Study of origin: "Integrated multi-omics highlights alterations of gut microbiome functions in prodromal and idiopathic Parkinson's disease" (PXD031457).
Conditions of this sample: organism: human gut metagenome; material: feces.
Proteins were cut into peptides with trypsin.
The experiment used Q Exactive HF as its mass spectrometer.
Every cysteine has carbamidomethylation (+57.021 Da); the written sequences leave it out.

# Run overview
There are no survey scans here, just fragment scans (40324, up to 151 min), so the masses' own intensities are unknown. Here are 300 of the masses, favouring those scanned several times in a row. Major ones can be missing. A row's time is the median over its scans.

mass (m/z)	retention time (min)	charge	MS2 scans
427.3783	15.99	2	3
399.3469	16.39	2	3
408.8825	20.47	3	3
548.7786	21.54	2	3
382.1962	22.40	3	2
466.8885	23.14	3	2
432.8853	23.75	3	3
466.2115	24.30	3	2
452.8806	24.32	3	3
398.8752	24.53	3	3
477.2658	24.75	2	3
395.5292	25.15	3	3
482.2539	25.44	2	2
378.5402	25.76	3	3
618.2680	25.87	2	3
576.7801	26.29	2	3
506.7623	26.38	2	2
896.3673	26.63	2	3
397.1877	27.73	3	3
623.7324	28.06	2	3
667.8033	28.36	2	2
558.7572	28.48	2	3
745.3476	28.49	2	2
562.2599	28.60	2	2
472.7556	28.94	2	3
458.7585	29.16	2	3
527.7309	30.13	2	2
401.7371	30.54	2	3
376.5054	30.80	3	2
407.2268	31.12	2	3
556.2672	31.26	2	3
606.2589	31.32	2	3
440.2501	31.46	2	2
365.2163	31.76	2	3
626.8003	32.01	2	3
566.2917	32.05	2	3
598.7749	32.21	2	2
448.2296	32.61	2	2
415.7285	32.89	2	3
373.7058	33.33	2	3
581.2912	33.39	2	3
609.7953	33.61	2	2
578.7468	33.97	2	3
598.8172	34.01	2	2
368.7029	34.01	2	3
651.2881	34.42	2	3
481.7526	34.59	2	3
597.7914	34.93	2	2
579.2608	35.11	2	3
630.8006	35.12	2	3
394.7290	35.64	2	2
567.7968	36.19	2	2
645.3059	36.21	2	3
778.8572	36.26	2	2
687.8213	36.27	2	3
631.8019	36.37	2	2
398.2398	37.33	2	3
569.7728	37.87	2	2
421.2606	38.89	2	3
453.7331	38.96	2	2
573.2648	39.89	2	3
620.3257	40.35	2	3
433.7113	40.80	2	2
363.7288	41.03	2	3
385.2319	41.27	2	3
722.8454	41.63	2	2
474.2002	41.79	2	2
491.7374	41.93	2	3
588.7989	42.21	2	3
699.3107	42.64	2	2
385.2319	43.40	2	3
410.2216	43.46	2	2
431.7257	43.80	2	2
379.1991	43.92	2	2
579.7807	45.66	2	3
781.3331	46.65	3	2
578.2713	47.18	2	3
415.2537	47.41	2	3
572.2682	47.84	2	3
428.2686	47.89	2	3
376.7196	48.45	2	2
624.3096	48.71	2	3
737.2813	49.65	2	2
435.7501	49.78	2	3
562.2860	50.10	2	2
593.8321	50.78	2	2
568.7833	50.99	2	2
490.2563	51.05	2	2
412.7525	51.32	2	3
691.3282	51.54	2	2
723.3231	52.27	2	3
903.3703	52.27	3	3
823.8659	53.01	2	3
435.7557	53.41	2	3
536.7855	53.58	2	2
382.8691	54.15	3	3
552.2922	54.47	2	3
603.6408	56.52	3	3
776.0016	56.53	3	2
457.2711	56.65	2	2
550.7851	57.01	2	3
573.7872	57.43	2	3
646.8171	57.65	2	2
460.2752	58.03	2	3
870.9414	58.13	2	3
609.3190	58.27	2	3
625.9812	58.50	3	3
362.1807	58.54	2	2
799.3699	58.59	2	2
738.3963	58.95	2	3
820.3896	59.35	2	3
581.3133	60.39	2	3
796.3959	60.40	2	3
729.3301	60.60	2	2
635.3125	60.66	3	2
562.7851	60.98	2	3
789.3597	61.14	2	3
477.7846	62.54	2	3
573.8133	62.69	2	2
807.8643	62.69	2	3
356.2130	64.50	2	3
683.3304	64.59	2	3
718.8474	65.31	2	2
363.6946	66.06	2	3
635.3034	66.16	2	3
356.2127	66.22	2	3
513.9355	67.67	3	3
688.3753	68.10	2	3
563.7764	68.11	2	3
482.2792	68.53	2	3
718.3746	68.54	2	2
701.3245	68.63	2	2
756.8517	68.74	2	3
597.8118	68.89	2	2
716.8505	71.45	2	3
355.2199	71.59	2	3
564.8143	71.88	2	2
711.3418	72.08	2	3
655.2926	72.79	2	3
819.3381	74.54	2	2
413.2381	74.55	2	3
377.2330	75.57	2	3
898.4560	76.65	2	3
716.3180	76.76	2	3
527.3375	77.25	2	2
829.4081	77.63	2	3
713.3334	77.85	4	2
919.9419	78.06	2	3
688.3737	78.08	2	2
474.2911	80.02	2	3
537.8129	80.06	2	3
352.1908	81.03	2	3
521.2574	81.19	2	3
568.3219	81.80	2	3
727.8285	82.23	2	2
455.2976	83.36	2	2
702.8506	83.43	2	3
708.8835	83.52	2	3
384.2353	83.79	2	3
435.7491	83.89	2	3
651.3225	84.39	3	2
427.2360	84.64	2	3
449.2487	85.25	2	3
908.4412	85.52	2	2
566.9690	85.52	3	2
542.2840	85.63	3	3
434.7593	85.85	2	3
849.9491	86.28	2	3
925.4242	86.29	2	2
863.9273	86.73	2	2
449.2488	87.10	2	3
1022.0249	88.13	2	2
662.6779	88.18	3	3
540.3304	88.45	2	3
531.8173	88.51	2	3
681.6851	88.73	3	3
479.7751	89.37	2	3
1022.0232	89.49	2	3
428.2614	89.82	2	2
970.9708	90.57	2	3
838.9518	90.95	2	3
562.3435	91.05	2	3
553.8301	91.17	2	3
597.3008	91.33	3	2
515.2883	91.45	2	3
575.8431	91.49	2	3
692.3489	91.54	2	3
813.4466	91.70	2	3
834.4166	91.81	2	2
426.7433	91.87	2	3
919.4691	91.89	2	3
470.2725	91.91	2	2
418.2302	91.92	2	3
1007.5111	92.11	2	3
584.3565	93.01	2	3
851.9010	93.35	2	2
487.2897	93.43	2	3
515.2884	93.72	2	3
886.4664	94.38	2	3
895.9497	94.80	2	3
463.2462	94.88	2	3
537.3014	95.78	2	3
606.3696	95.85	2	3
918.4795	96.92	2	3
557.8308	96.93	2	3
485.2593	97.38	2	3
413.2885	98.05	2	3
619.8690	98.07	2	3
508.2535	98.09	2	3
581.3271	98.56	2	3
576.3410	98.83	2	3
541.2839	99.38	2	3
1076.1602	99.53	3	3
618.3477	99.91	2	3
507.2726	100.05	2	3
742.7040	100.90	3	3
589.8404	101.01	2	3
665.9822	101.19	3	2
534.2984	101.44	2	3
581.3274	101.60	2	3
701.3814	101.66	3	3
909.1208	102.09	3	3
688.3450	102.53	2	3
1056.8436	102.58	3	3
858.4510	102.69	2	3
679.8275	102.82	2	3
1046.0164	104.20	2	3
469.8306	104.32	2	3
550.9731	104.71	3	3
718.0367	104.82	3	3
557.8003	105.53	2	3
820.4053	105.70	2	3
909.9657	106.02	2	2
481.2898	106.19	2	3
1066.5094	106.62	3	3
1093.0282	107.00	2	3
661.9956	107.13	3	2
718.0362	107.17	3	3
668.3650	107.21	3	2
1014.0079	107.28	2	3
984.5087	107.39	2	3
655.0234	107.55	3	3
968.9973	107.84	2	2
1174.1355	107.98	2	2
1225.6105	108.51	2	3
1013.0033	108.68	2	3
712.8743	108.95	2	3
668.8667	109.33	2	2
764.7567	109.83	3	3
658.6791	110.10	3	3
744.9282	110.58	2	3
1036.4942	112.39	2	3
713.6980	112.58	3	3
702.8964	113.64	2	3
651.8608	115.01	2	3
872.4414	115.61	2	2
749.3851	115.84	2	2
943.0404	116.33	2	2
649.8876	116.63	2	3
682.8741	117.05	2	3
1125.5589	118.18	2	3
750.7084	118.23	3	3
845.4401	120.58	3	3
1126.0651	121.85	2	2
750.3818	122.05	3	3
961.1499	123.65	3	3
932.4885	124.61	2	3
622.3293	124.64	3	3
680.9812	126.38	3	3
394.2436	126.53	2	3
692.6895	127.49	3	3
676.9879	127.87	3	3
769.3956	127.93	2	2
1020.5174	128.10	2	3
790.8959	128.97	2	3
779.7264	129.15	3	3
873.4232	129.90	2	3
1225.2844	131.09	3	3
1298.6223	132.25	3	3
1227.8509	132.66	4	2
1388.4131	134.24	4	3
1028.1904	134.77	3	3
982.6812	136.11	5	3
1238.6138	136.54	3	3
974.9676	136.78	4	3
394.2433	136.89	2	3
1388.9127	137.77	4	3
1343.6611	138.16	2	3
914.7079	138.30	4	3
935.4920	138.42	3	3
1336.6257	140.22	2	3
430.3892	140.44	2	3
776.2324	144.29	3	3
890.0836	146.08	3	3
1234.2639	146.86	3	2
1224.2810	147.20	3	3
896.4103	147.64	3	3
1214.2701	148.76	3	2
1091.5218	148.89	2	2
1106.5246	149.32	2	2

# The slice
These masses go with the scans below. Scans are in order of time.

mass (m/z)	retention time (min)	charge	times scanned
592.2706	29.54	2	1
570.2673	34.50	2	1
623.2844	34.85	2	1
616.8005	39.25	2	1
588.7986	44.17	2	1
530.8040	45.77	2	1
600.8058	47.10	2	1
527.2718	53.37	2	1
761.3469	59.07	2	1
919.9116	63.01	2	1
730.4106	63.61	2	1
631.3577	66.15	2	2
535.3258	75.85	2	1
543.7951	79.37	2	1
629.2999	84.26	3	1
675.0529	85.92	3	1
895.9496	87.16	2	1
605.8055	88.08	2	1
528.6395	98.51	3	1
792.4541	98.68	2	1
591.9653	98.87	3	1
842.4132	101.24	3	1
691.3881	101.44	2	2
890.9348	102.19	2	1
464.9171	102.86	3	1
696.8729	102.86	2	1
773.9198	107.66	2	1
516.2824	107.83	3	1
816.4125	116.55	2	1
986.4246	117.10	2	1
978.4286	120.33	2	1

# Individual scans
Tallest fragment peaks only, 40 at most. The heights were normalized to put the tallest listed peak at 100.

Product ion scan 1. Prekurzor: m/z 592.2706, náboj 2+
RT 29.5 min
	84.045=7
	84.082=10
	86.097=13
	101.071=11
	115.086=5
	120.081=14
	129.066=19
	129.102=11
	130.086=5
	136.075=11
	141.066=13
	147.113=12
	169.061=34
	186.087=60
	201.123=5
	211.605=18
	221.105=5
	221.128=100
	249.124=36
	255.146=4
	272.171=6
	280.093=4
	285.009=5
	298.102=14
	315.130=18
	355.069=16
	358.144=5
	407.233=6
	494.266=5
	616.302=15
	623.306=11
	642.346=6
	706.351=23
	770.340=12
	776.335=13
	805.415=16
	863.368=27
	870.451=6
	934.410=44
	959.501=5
Peak annotations:
147.113,y1 +K
407.233,y3 +M(ox)L
494.266,y4 +S
623.306,y5 +E
770.340,y6 +M(ox)
186.087,b2 +GQ
315.130,b3 +E
129.102,y1-H2O
130.086,y1-NH3
706.351,y6-CH4SO
805.415,y7-CH4SO
169.061,b2-NH3
298.102,b3-NH3
84.045,E-H2O immonium
84.082,K-NH3 immonium
86.097,L/I immonium
101.071,Q immonium
Call: GQEVM(ox)ESM(ox)LK
Est. probability: 99%

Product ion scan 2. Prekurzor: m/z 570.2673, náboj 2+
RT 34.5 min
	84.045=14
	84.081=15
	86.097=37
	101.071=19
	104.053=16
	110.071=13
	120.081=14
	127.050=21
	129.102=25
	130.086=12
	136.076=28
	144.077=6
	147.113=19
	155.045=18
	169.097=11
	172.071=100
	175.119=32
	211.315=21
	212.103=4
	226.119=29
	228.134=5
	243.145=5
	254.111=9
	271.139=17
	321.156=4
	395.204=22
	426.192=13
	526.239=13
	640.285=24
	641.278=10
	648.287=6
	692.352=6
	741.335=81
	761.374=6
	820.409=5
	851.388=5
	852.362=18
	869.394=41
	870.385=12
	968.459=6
Peak annotations:
175.119,y1 +R
395.204,y3 +GY
526.239,y4 +M
640.285,y5 +N
741.335,y6 +T
869.394,y7 +Q
968.459,y8 +V
172.071,b2 +GN
271.139,b3 +V
321.156,y2-NH3
851.388,y7-H2O
852.362,y7-NH3
426.192,y7-H2O++
155.045,b2-NH3
254.111,b3-NH3
144.077,a2
243.145,a3
228.134,internal VQ
84.045,Q-NH3 immonium
101.071,Q immonium
104.053,M immonium
136.076,Y immonium
641.278,y5 M+1
870.385,y7 M+1
Call: GNVQTNMGYR
Est. probability: 99%

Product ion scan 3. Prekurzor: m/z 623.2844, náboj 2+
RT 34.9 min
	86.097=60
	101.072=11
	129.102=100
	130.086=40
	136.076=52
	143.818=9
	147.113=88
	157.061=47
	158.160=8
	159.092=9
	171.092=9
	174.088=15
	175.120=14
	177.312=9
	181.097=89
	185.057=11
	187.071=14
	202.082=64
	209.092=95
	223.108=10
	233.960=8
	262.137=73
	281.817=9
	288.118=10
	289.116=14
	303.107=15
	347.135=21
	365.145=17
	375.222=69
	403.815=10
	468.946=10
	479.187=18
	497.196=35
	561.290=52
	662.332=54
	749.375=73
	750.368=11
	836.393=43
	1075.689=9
Peak annotations:
147.113,y1 +K
262.137,y2 +D
375.222,y3 +L
561.290,y5 +GE
662.332,y6 +T
749.375,y7 +S
836.393,y8 +S
209.092,b2 +(pyro)-QP
497.196,b5 +SNS
129.102,y1-H2O
130.086,y1-NH3
479.187,b5-H2O
181.097,a2
174.088,internal SN-CO
187.071,internal GE
202.082,internal SN
288.118,internal TGE
289.116,internal SNS
86.097,L/I immonium
101.072,Q immonium
750.368,y7 M+1
Call: (pyro)-QPSNSSTGELDK
Est. probability: 99%

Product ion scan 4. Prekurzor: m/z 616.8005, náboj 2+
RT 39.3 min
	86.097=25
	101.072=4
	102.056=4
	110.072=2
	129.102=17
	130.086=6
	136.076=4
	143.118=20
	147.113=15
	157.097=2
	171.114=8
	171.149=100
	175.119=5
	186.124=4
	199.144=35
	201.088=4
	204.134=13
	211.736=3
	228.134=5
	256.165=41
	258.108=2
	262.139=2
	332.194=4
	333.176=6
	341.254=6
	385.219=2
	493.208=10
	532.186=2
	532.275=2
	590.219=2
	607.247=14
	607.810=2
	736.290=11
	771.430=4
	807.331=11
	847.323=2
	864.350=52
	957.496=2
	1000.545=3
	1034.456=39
Peak annotations:
147.113,y1 +K
262.139,y2 +D
333.176,y3 +A
493.208,y4 +C
607.247,y5 +N
736.290,y6 +E
807.331,y7 +A
864.350,y8 +G
1034.456,y10 +GL
199.144,b2 +VV
256.165,b3 +G
129.102,y1-H2O
130.086,y1-NH3
590.219,y5-NH3
847.323,y8-NH3
171.149,a2
143.118,internal GL-CO
157.097,internal VG
171.114,internal GL
201.088,internal AE
228.134,internal GLG
258.108,internal GAE
86.097,L/I immonium
102.056,E immonium
Call: VVGLGAENCADK
Est. probability: 99%

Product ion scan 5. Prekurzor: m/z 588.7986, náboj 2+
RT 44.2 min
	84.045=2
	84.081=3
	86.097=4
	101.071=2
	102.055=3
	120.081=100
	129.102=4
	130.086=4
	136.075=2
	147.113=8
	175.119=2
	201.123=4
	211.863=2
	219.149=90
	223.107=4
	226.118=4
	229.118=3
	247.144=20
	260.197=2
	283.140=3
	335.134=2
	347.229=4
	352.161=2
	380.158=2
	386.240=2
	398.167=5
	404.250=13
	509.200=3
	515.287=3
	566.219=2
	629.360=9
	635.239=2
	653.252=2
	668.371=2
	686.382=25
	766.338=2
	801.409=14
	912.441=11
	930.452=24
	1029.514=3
Peak annotations:
147.113,y1 +K
260.197,y2 +I
347.229,y3 +S
404.250,y4 +G
629.360,y6 +PQ
686.382,y7 +G
801.409,y8 +D
930.452,y9 +E
1029.514,y10 +V
247.144,b2 +FV
129.102,y1-H2O
130.086,y1-NH3
386.240,y4-H2O
668.371,y7-H2O
912.441,y9-H2O
219.149,a2
201.123,internal SI
226.118,internal PQ
229.118,internal VE
283.140,internal GPQ
398.167,internal DGPQ
84.045,E-H2O immonium
84.081,K-NH3 immonium
86.097,L/I immonium
101.071,Q immonium
102.055,E immonium
120.081,F immonium
Call: FVEDGPQGSIK
Est. probability: 99%

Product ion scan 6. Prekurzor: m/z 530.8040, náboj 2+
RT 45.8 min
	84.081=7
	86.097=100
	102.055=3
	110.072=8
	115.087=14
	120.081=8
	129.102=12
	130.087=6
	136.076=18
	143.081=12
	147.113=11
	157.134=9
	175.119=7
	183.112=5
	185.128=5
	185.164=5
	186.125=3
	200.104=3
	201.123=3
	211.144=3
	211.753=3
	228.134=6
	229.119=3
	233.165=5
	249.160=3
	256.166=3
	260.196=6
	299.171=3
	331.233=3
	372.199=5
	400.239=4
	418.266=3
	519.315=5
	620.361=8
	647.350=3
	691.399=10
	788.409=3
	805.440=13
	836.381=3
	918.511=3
Peak annotations:
147.113,y1 +K
260.196,y2 +L
331.233,y3 +A
418.266,y4 +S
519.315,y5 +T
620.361,y6 +T
691.399,y7 +A
805.440,y8 +N
143.081,b2 +AA
256.166,b3 +L
129.102,y1-H2O
130.087,y1-NH3
788.409,y8-NH3
115.087,a2
157.134,internal AL-CO
185.128,internal AL
228.134,internal LN
299.171,internal ALN
84.081,K-NH3 immonium
86.097,L/I immonium
Call: AALNATTSALK
Est. probability: 99%

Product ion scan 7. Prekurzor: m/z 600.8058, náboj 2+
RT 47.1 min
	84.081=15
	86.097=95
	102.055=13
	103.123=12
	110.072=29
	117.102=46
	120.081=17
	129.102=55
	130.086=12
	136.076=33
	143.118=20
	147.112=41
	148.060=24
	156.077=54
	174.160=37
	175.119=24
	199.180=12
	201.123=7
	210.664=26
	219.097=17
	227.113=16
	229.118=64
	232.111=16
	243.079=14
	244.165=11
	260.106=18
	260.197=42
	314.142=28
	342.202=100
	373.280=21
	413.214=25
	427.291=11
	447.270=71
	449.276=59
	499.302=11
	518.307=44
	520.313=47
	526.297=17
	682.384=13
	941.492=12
Peak annotations:
156.077,y1 +H
227.113,y2 +A
314.142,y3 +S
413.214,y4 +V
526.297,y5 +I
682.384,y7 +GV
941.492,y10 +GTT
260.106,b2 +VC
232.111,a2
86.097,L/I immonium
110.072,H immonium
Call: VCGTTGVIVSAH
Est. probability: 99%

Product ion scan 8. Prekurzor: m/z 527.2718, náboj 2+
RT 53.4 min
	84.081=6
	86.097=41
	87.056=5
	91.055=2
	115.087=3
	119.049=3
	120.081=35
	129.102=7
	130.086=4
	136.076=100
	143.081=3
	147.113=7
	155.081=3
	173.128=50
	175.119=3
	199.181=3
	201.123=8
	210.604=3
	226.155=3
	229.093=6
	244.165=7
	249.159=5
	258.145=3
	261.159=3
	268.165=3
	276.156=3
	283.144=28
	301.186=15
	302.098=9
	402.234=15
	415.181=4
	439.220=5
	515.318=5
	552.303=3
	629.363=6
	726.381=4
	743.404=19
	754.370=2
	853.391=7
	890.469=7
Peak annotations:
147.113,y1 +K
244.165,y2 +P
301.186,y3 +G
402.234,y4 +T
515.318,y5 +I
629.363,y6 +N
743.404,y7 +N
890.469,y8 +F
129.102,y1-H2O
130.086,y1-NH3
226.155,y2-H2O
249.159,y5-H2O++
726.381,y7-NH3
283.144,a2
155.081,internal GP
229.093,internal NN
84.081,K-NH3 immonium
86.097,L/I immonium
87.056,N immonium
120.081,F immonium
136.076,Y immonium
Call: YFNNITGPK
Est. probability: 99%

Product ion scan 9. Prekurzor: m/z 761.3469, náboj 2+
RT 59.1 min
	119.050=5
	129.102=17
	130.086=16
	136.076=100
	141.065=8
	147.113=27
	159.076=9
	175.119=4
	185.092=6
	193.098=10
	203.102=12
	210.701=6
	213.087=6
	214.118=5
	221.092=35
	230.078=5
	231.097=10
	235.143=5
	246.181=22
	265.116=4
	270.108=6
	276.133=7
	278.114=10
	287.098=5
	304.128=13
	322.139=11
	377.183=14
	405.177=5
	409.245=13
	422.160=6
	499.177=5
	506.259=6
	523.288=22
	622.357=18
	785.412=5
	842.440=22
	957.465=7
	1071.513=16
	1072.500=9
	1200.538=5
Peak annotations:
147.113,y1 +K
246.181,y2 +V
409.245,y3 +Y
523.288,y4 +N
622.357,y5 +V
785.412,y6 +Y
842.440,y7 +G
957.465,y8 +D
1071.513,y9 +N
1200.538,y10 +E
221.092,b2 +YG
322.139,b3 +T
129.102,y1-H2O
130.086,y1-NH3
506.259,y4-NH3
304.128,b3-H2O
193.098,a2
141.065,internal GT-H2O
159.076,internal GT
203.102,internal TE-CO
213.087,internal TE-H2O
214.118,internal VN
230.078,internal ND
231.097,internal TE
278.114,internal NY
287.098,internal NDG
377.183,internal YVN
136.076,Y immonium
1072.500,y9 M+1
Call: YGTENDGYVNYVK
Est. probability: 99%

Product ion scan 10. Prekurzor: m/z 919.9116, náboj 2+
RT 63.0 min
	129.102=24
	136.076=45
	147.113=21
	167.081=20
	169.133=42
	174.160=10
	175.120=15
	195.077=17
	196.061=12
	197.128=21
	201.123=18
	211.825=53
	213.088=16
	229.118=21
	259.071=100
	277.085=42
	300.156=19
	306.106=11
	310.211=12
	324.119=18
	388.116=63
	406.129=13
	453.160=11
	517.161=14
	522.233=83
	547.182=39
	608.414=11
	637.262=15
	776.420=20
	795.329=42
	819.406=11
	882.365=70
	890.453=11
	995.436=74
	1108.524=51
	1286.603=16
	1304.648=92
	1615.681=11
Peak annotations:
147.113,y1 +K
522.233,y5
637.262,y6 +D
795.329,y8 +GT
882.365,y9 +S
995.436,y10 +L
1108.524,y11 +L
1304.648,y13 +PV
277.085,b2 +EM(ox)
406.129,b3 +E
129.102,y1-H2O
213.088,b2-CH4SO
259.071,b2-H2O
388.116,b3-H2O
517.161,b4-H2O
169.133,internal PV-CO
197.128,internal PV
201.123,internal LS
310.211,internal PVL
Call: EM(ox)EEPVLLSGTDGCGTK
Est. probability: 99%

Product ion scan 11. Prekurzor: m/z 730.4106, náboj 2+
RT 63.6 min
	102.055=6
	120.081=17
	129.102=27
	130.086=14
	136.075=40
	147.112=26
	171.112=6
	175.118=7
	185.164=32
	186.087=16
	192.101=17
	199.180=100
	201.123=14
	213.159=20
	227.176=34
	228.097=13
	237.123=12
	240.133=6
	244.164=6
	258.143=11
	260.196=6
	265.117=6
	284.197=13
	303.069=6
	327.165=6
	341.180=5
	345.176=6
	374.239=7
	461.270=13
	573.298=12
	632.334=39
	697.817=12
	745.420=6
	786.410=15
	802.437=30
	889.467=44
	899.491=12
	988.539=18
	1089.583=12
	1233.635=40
Peak annotations:
147.112,y1 +K
260.196,y2 +L
374.239,y3 +N
461.270,y4 +S
632.334,y6 +GN
745.420,y7 +I
802.437,y8 +G
889.467,y9 +S
988.539,y10 +V
1089.583,y11 +T
1233.635,y13 +GS
227.176,b2 +II
284.197,b3 +G
129.102,y1-H2O
130.086,y1-NH3
199.180,a2
171.112,internal IG
201.123,internal TV
240.133,internal IGS-H2O
258.143,internal IGS
345.176,internal GSTV
Call: IIGSTVSGIGNSNLK
Est. probability: 99%

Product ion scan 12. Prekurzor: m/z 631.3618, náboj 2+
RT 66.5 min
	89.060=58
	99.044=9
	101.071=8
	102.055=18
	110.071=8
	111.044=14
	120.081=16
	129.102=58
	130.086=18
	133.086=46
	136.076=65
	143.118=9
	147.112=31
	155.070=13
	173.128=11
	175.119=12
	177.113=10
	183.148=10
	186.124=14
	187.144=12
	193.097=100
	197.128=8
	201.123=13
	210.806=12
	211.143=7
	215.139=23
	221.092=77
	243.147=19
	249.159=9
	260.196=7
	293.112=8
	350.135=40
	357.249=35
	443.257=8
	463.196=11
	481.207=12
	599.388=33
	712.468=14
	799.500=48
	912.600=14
Peak annotations:
147.112,y1 +K
260.196,y2 +I
357.249,y3 +P
599.388,y6 +GGK
712.468,y7 +L
799.500,y8 +S
912.600,y9 +I
221.092,b2 +GY
350.135,b3 +E
129.102,y1-H2O
130.086,y1-NH3
193.097,a2
173.128,internal IS-CO
183.148,internal PI-CO
186.124,internal GK
201.123,internal IS
211.143,internal PI
243.147,internal GGK
293.112,internal YE
102.055,E immonium
136.076,Y immonium
Call: GYEISLGGKPIK
Est. probability: 99%

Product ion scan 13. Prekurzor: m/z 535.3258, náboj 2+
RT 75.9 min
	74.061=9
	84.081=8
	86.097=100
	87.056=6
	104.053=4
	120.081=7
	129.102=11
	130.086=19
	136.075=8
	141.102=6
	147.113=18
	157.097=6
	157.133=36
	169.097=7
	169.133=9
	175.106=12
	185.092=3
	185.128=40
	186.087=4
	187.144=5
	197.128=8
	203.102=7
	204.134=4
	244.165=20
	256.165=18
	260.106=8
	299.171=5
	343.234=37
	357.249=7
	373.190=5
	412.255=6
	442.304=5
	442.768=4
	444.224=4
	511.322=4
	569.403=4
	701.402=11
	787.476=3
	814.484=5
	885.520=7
Peak annotations:
147.113,y1 +K
343.234,y3 +PV
442.304,y4 +V
701.402,y6 +MQ
814.484,y7 +L
885.520,y8 +A
185.128,b2 +IA
256.165,b3 +A
129.102,y1-H2O
130.086,y1-NH3
157.133,a2
169.133,internal VP-CO
197.128,internal VP
260.106,internal MQ
373.190,internal LMQ
444.224,internal ALMQ
84.081,K-NH3 immonium
86.097,L/I immonium
104.053,M immonium
Call: IAALMQVPVK
Est. probability: 50%
Also possible: LAALMQVPVK - 50%
Mass alone cannot separate the I and L versions.

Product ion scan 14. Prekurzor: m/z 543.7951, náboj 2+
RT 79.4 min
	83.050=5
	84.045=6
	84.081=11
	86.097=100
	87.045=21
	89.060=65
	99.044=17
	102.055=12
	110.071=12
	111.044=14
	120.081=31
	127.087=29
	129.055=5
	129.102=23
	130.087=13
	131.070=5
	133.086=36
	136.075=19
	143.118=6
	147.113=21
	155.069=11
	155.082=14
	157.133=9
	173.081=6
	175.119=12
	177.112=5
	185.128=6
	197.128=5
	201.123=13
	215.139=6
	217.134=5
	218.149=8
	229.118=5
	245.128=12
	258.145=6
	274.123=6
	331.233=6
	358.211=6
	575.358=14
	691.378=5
Peak annotations:
147.113,y1 +K
218.149,y2 +A
331.233,y3 +I
575.358,y5 +PF
155.082,b2 +GP
129.102,y1-H2O
130.087,y1-NH3
201.123,y2-NH3
127.087,a2
157.133,internal IA-CO
185.128,internal IA
217.134,internal PF-CO
229.118,internal DI
245.128,internal PF
358.211,internal IPF
84.045,E-H2O immonium
84.081,K-NH3 immonium
86.097,L/I immonium
102.055,E immonium
120.081,F immonium
Call: GPEDIPFIAK
Est. probability: 99%

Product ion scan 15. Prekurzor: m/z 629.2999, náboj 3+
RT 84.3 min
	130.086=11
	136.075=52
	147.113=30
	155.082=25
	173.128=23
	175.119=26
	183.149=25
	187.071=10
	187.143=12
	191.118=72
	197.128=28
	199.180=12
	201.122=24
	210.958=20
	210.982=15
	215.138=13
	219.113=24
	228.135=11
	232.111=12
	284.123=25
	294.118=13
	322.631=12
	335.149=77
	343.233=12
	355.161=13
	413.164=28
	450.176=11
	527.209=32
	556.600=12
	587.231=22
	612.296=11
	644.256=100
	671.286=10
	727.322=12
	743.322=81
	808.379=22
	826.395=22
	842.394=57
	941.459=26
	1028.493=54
Peak annotations:
175.119,y1 +R
335.149,y2 +C
450.176,y3 +D
587.231,y4 +H
294.118,y4++
644.256,y5 +G
322.631,y5++
743.322,y6 +V
842.394,y7 +V
941.459,y8 +V
1028.493,y9 +S
556.600,y15+++
219.113,b2 +AF
191.118,a2
155.082,internal PG
173.128,internal LS-CO
187.071,internal GE
201.122,internal LS
228.135,internal NL
284.123,internal PGE
413.164,internal PGEE
527.209,internal PGEEN
Call: AFPGEENLSVVVGHDCR
Est. probability: 99%

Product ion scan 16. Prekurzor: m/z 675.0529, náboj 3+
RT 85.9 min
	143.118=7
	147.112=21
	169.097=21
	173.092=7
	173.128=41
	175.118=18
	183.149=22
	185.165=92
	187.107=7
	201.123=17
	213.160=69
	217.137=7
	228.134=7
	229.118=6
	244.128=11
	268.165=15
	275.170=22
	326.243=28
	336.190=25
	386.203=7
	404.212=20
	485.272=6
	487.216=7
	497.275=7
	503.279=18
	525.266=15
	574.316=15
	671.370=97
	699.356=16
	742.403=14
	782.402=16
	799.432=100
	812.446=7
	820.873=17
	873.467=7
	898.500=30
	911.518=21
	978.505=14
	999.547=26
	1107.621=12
Peak annotations:
147.112,y1 +K
275.170,y3 +GA
404.212,y4 +E
503.279,y5 +V
574.316,y6 +A
671.370,y7 +P
336.190,y7++
742.403,y8 +A
799.432,y9 +G
898.500,y10 +V
999.547,y11 +T
213.160,b2 +VL
326.243,b3 +L
911.518,b9
201.123,y2-NH3
386.203,y4-H2O
485.272,y5-H2O
782.402,y9-NH3
185.165,a2
169.097,internal AP
228.134,internal VGA
229.118,internal VE
244.128,internal DK
268.165,internal PAV
525.266,internal PAVEGA
Call: VLLVDKDGAITVGAPAVEGAK
Est. probability: 99%

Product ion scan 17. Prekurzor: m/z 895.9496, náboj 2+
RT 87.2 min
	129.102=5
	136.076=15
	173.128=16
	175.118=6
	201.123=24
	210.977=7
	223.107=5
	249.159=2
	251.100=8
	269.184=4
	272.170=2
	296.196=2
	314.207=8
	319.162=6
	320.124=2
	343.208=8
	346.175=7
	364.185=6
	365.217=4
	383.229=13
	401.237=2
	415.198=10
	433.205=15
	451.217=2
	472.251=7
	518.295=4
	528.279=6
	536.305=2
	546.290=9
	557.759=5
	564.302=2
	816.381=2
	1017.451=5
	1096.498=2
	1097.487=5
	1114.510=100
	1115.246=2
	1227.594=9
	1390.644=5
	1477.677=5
Peak annotations:
175.118,y1 +R
272.170,y2 +P
343.208,y3 +A
472.251,y4 +E
816.381,y7 +NTE
1017.451,y9 +SN
1114.510,y10 +P
557.759,y10++
1227.594,y11 +I
1390.644,y12 +Y
1477.677,y13 +S
201.123,b2 +SL
314.207,b3 +L
401.237,b4 +S
564.302,b5 +Y
1096.498,y10-H2O
1097.487,y10-NH3
296.196,b3-H2O
383.229,b4-H2O
546.290,b5-H2O
173.128,a2
536.305,a5
223.107,internal SY-CO
251.100,internal SY
346.175,internal LSY-H2O
364.185,internal LSY
136.076,Y immonium
Call: SLLSYIPSNNTEEAPR
Est. probability: 99%

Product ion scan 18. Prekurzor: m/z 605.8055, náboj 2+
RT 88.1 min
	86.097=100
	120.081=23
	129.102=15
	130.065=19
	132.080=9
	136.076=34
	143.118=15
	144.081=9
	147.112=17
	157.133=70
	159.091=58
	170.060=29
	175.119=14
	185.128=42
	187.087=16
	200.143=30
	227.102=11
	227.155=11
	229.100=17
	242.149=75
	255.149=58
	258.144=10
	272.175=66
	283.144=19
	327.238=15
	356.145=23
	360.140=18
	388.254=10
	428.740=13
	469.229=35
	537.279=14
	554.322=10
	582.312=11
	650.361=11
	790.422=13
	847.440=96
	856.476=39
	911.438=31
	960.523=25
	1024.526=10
Peak annotations:
175.119,y1 +R
537.279,y4 +TNF
650.361,y5 +L
911.438,y8 +GGM(ox)
1024.526,y9 +L
790.422,y7-CH4SO
847.440,y8-CH4SO
960.523,y9-CH4SO
272.175,a2
86.097,L/I immonium
120.081,F immonium
159.091,W immonium
Call: WLGGM(ox)LTNFR
Est. probability: 99%

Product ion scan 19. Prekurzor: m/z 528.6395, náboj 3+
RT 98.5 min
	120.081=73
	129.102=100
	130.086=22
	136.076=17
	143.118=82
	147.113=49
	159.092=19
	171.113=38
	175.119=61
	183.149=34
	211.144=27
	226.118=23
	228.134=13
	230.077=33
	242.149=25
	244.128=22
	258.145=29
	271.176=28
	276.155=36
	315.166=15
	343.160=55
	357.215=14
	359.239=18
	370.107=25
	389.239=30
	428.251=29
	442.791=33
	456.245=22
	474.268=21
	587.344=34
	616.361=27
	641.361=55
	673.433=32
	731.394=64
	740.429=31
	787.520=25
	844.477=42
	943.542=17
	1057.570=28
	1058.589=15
Peak annotations:
147.113,y1 +K
276.155,y2 +E
389.239,y3 +L
616.361,y5 +NL
731.394,y6 +D
844.477,y7 +I
943.542,y8 +V
171.113,b2 +VA
641.361,b6
740.429,b7 +V
129.102,y1-H2O
130.086,y1-NH3
143.118,a2
258.145,a3
228.134,internal LN
230.077,internal DN
244.128,internal DK
315.166,internal ADK
343.160,internal IDN
357.215,internal DKL
428.251,internal ADKL
456.245,internal IDNL
Call: VADKLNVIDNLLEK
Est. probability: 99%

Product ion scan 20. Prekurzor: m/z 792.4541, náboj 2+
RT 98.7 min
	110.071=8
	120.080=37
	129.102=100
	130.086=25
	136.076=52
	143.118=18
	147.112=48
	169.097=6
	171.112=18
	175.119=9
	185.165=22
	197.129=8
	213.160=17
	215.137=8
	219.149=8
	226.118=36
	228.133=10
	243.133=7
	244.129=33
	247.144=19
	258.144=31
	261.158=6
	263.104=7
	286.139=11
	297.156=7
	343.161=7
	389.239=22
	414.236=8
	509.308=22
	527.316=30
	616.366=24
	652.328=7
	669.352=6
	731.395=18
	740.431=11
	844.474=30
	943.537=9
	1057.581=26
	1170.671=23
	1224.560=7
The same neutral mass as scan 19, in a different charge state and at about the same time. Recurring here: that scan's b2, b7, y1, y3, y5, y6, y7 and y8.
Peak annotations:
147.112,y1 +K
389.239,y3 +LE
616.366,y5 +NL
731.395,y6 +D
844.474,y7 +I
943.537,y8 +V
1057.581,y9 +N
1170.671,y10 +L
171.112,b2 +VA
286.139,b3 +D
414.236,b4 +K
527.316,b5 +L
740.431,b7 +NV
129.102,y1-H2O
130.086,y1-NH3
509.308,b5-H2O
143.118,a2
258.144,a3
185.165,internal VI-CO
213.160,internal VI
215.137,internal LE-CO
228.133,internal LN
243.133,internal LE
244.129,internal DK
343.161,internal IDN
Call: VADKLNVIDNLLEK
Est. probability: 99%

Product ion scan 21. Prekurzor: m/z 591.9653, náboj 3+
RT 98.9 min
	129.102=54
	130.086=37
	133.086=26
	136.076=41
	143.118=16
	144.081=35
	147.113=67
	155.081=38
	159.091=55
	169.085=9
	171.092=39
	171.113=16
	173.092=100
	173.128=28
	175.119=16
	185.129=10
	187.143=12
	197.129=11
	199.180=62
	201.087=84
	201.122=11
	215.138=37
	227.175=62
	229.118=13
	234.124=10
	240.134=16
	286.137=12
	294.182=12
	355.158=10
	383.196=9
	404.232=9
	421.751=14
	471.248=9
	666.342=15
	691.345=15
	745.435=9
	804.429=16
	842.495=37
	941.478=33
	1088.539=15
Peak annotations:
147.113,y1 +K
404.232,y3 +AW
691.345,y6 +SAE
804.429,y7 +L
941.478,y8 +H
471.248,y8++
1088.539,y9 +F
666.342,y12++ +GSV
201.087,b2 +AE
129.102,y1-H2O
130.086,y1-NH3
173.092,a2
173.128,internal LS-CO
201.122,internal LS
159.091,W immonium
Call: AELEGSVFHLSAEAWK
Est. probability: 99%

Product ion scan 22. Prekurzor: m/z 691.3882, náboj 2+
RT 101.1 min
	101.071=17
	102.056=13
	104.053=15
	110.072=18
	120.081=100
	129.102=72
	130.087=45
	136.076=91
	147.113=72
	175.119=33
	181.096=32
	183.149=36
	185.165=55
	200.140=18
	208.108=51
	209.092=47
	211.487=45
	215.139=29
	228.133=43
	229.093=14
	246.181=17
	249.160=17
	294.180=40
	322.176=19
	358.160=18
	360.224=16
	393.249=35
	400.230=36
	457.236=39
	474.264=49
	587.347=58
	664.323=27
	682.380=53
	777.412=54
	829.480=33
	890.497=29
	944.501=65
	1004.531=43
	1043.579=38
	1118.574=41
Peak annotations:
147.113,y1 +K
246.181,y2 +V
360.224,y3 +N
474.264,y4 +N
587.347,y5 +I
829.480,y7 +EI
944.501,y8 +D
1043.579,y9 +V
129.102,y1-H2O
130.087,y1-NH3
457.236,y4-NH3
208.108,b2-H2O
209.092,b2-NH3
322.176,b3-NH3
664.323,b6-H2O
777.412,b7-H2O
890.497,b8-H2O
1004.531,b9-H2O
1118.574,b10-H2O
101.071,a1
682.380,precursor-H2O++
200.140,internal IN-CO
228.133,internal IN
229.093,internal NN
358.160,internal DEI
102.056,E immonium
Call: QPIVDEIINNVK
Est. probability: 99%

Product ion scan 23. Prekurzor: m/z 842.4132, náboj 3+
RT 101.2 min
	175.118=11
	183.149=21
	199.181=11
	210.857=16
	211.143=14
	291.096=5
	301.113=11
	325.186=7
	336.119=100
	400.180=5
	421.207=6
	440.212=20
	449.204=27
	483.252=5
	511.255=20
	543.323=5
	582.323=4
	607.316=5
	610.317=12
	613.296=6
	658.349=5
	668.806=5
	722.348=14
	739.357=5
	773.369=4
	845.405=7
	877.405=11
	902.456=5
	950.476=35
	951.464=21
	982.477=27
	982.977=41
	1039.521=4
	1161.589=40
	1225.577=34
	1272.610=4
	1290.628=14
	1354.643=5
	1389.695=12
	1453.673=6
Peak annotations:
175.118,y1 +R
607.316,y5
722.348,y6 +D
483.252,y8++ +KD
1225.577,y10 +PY
613.296,y10++
1354.643,y11 +E
1453.673,y12 +V
877.405,y15++ +NDA
982.477,y17++ +PI
336.119,b3 +DGY
449.204,b4 +L
902.456,b16++
543.323,y5-CH4SO
658.349,y6-CH4SO
773.369,y7-CH4SO
1161.589,y10-CH4SO
1290.628,y11-CH4SO
668.806,y11-H2O++
1389.695,y12-CH4SO
845.405,y15-CH4SO++
950.476,y17-CH4SO++
951.464,b17-NH3++
421.207,a4
183.149,internal LP-CO
211.143,internal LP
301.113,internal NDA
325.186,internal PIN
400.180,internal NDAV
440.212,internal PIND
511.255,internal PINDA
610.317,internal PINDAV
982.977,y17++ M+1
Call: DGYLLPINDAVEPYKDDVVM(ox)SR
Est. probability: 99%

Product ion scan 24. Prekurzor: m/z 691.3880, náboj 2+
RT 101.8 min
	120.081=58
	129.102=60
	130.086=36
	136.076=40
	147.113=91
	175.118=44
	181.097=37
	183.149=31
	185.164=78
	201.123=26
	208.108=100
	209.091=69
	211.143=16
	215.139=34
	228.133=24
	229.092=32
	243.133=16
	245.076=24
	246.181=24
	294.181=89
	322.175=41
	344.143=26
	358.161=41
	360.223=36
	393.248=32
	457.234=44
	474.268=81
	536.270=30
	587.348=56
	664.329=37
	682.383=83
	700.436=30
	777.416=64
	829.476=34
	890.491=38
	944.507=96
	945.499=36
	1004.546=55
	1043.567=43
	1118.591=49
Same precursor as scan 22. Recurring here: scan 22's y1, y2, y3, y4, y5, y7, y8 and y9.
Peak annotations:
147.113,y1 +K
246.181,y2 +V
360.223,y3 +N
474.268,y4 +N
587.348,y5 +I
700.436,y6 +I
829.476,y7 +E
944.507,y8 +D
1043.567,y9 +V
129.102,y1-H2O
130.086,y1-NH3
457.234,y4-NH3
208.108,b2-H2O
209.091,b2-NH3
322.175,b3-NH3
536.270,b5-NH3
664.329,b6-H2O
777.416,b7-H2O
890.491,b8-H2O
1004.546,b9-H2O
1118.591,b10-H2O
682.383,precursor-H2O++
183.149,internal PI-CO
211.143,internal PI
215.139,internal EI-CO
228.133,internal IN
229.092,internal NN
243.133,internal EI
245.076,internal DE
344.143,internal VDE
358.161,internal DEI
945.499,y8 M+1
Call: QPIVDEIINNVK
Est. probability: 99%

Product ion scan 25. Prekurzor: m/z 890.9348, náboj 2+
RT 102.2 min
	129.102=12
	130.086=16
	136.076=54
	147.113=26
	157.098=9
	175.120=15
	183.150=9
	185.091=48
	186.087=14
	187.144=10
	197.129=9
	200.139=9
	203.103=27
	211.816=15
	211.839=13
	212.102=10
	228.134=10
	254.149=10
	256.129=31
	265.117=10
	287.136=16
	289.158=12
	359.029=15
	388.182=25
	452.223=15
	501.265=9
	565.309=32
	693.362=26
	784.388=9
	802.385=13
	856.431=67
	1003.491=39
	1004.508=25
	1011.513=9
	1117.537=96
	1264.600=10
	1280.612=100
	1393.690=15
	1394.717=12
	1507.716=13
Peak annotations:
175.120,y1 +R
289.158,y2 +N
452.223,y3 +Y
565.309,y4 +L
693.362,y5 +Q
856.431,y6 +Y
1003.491,y7 +F
1117.537,y8 +N
1280.612,y9 +Y
1393.690,y10 +L
1507.716,y11 +N
203.103,b2 +TT
388.182,b4 +AN
501.265,b5 +L
185.091,b2-H2O
256.129,b3-H2O
186.087,internal AN
200.139,internal NL-CO
228.134,internal NL
287.136,internal TAN
136.076,Y immonium
1004.508,y7 M+1
Call: TTANLYNFYQLYNR
Est. probability: 99%

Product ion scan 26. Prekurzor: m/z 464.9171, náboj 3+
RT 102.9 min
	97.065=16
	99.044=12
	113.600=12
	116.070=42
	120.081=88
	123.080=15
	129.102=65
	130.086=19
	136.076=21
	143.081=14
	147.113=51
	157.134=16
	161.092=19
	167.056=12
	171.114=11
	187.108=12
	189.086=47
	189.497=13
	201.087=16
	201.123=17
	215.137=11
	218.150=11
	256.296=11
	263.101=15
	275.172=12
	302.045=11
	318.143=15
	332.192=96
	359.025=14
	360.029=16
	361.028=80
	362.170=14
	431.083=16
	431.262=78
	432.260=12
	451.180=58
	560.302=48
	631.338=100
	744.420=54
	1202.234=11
Peak annotations:
147.113,y1 +K
218.150,y2 +A
275.172,y3 +G
332.192,y4 +G
431.262,y5 +V
560.302,y6 +E
631.338,y7 +A
744.420,y8 +L
189.086,b2 +ST
451.180,b4 +FD
129.102,y1-H2O
130.086,y1-NH3
201.123,y2-NH3
318.143,b3-H2O
161.092,a2
201.087,internal AE
263.101,internal FD
362.170,internal FDV
120.081,F immonium
432.260,y5 M+1
Call: STFDVVLAEVGGAK
Est. probability: 99%

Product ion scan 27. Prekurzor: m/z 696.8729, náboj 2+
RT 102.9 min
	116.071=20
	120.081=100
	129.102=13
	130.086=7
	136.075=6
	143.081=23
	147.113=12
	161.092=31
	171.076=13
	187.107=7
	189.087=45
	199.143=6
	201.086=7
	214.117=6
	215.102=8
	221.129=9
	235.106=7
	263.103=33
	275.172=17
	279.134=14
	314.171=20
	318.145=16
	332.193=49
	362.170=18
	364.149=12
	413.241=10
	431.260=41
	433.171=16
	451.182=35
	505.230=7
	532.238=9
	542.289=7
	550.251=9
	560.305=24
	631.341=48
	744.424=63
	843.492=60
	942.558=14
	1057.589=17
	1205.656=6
Same neutral mass as scan 26, in a different charge state and at about the same time. Shared peaks include scan 26's b4, y1, y3, y4, y5, y6, y7 and y8.
Peak annotations:
147.113,y1 +K
275.172,y3 +GA
332.193,y4 +G
431.260,y5 +V
560.305,y6 +E
631.341,y7 +A
744.424,y8 +L
843.492,y9 +V
942.558,y10 +V
1057.589,y11 +D
189.087,b2 +ST
451.182,b4 +FD
550.251,b5 +V
129.102,y1-H2O
130.086,y1-NH3
542.289,y6-H2O
413.241,y9-H2O++
171.076,b2-H2O
318.145,b3-H2O
433.171,b4-H2O
532.238,b5-H2O
161.092,a2
187.107,internal DV-CO
199.143,internal VV
201.086,internal AE
214.117,internal VGG
215.102,internal DV
235.106,internal FD-CO
263.103,internal FD
314.171,internal DVV
362.170,internal FDV
364.149,internal TFD
120.081,F immonium
Call: STFDVVLAEVGGAK
Est. probability: 99%

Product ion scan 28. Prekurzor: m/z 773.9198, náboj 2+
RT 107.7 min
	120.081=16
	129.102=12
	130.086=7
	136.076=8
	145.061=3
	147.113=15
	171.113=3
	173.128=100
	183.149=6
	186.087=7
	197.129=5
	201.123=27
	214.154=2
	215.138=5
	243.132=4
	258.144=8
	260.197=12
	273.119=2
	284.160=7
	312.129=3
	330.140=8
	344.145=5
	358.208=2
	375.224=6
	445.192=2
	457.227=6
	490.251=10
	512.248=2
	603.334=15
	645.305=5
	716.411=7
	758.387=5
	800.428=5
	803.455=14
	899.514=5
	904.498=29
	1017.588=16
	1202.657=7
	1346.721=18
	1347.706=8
Peak annotations:
147.113,y1 +K
260.197,y2 +I
375.224,y3 +D
490.251,y4 +D
603.334,y5 +L
716.411,y6 +I
803.455,y7 +S
904.498,y8 +T
1017.588,y9 +I
1202.657,y11 +GQ
1346.721,y13 +GS
201.123,b2 +TV
258.144,b3 +G
129.102,y1-H2O
130.086,y1-NH3
512.248,b6-H2O
173.128,a2
145.061,internal GS
186.087,internal GQ
197.129,internal IT-H2O
215.138,internal IT
273.119,internal SGQ
330.140,internal GSGQ
344.145,internal LDD
457.227,internal ILDD
1347.706,y13 M+1
Call: TVGSGQITSILDDIK
Est. probability: 99%

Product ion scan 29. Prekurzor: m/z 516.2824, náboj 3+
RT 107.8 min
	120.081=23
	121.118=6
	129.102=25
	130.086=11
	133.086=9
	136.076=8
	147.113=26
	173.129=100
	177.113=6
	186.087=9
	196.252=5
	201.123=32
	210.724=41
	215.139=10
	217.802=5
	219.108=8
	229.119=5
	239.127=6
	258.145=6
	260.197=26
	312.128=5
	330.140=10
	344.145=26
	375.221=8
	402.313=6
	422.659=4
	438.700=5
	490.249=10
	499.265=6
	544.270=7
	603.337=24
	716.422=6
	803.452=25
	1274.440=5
The same neutral mass as scan 28, in a different charge state and at about the same time. Shared peaks include that scan's b3, y1, y2, y3, y4, y5, y6 and y7.
Peak annotations:
147.113,y1 +K
260.197,y2 +I
375.221,y3 +D
490.249,y4 +D
603.337,y5 +L
716.422,y6 +I
803.452,y7 +S
201.123,b2 +TV
258.145,b3 +G
129.102,y1-H2O
130.086,y1-NH3
173.129,a2
186.087,internal GQ
215.139,internal IT
229.119,internal LD
330.140,internal GSGQ
344.145,internal LDD
Call: TVGSGQITSILDDIK
Est. probability: 99%

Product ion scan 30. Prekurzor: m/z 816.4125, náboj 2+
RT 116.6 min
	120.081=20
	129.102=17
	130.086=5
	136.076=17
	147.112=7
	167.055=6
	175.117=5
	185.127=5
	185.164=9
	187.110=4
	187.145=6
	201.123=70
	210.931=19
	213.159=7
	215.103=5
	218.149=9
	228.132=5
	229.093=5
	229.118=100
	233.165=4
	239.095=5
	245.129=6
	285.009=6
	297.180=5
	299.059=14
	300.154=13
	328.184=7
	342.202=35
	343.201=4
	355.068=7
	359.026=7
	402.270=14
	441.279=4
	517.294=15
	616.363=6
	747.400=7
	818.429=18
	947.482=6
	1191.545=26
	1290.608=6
Peak annotations:
147.112,y1 +K
218.149,y2 +A
402.270,y4 +AL
517.294,y5 +D
616.363,y6 +V
747.400,y7 +M
818.429,y8 +A
947.482,y9 +E
1191.545,y11 +DE
1290.608,y12 +V
229.118,b2 +DL
342.202,b3 +L
441.279,b4 +V
129.102,y1-H2O
130.086,y1-NH3
201.123,a2
185.127,internal AL
185.164,internal LV-CO
187.110,internal VD-CO
213.159,internal LV
215.103,internal VD
300.154,internal DAL
328.184,internal LVD
343.201,b3 M+1
Call: DLLVDEEAMVDALAK
Est. probability: 99%

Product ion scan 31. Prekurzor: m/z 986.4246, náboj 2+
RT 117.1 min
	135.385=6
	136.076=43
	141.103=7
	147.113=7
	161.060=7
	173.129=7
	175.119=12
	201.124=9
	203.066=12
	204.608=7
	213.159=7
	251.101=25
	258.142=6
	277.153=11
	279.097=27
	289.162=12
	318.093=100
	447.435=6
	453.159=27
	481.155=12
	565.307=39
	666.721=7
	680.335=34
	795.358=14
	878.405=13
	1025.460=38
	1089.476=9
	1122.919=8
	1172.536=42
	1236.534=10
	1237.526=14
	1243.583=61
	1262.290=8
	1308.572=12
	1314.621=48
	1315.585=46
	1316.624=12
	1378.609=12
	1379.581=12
Peak annotations:
175.119,y1 +R
289.162,y3 +GG
565.307,y5 +YI
680.335,y6 +D
795.358,y7 +D
1089.476,y9 +FM(ox)
1236.534,y10 +F
1378.609,y12 +AA
203.066,b2 +SD
318.093,b3 +D
481.155,b4 +Y
878.405,y8-CH4SO
1025.460,y9-CH4SO
1172.536,y10-CH4SO
1243.583,y11-CH4SO
1314.621,y12-CH4SO
453.159,a4
136.076,Y immonium
1237.526,y10 M+1
Call: SDDYLAAFFM(ox)DDYIGGR
Est. probability: 99%

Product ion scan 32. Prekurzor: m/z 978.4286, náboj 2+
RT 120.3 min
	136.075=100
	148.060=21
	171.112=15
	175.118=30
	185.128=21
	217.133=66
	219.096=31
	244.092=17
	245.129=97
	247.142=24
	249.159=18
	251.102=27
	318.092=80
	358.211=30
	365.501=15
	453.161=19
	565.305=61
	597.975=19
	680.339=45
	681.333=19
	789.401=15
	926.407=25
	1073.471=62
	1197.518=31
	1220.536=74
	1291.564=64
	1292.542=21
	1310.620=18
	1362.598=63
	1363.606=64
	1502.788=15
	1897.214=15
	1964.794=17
Relative to scan 31, the neutral mass is about 15.99 Da lighter. Shared peaks include scan 31's b3, y1, y5 and y6. Moved by the same mass: scan 31's y9 to 1073.471, y10 to 1220.536, y12 to 1362.598.
Peak annotations:
175.118,y1 +R
565.305,y5
680.339,y6 +D
926.407,y8 +MD
1073.471,y9 +F
1220.536,y10 +F
1291.564,y11 +A
1362.598,y12 +A
318.092,b3 +SDD
171.112,internal IG
185.128,internal LA
136.075,Y immonium
681.333,y6 M+1
1363.606,y12 M+1
Call: SDDYLAAFFMDDYIGGR
Est. probability: 99%

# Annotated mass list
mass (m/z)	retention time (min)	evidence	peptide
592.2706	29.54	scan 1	GQEVM(ox)ESM(ox)LK
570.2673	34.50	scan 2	GNVQTNMGYR
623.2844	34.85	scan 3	(pyro)-QPSNSSTGELDK
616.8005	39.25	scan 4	VVGLGAENCADK
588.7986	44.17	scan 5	FVEDGPQGSIK
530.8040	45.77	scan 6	AALNATTSALK
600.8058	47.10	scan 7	VCGTTGVIVSAH
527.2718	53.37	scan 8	YFNNITGPK
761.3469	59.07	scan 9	YGTENDGYVNYVK
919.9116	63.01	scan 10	EM(ox)EEPVLLSGTDGCGTK
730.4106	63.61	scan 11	IIGSTVSGIGNSNLK
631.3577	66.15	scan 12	GYEISLGGKPIK
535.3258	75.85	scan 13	IAALMQVPVK (I or L uncertain)
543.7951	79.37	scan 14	GPEDIPFIAK
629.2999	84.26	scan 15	AFPGEENLSVVVGHDCR
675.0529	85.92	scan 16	VLLVDKDGAITVGAPAVEGAK
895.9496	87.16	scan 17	SLLSYIPSNNTEEAPR
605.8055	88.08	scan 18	WLGGM(ox)LTNFR
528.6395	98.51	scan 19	VADKLNVIDNLLEK
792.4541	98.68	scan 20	VADKLNVIDNLLEK
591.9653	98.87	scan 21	AELEGSVFHLSAEAWK
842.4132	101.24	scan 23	DGYLLPINDAVEPYKDDVVM(ox)SR
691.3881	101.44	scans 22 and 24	QPIVDEIINNVK
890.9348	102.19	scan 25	TTANLYNFYQLYNR
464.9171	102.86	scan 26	STFDVVLAEVGGAK
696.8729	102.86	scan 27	STFDVVLAEVGGAK
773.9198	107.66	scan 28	TVGSGQITSILDDIK
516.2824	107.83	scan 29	TVGSGQITSILDDIK
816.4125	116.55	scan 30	DLLVDEEAMVDALAK
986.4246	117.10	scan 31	SDDYLAAFFM(ox)DDYIGGR
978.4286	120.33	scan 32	SDDYLAAFFMDDYIGGR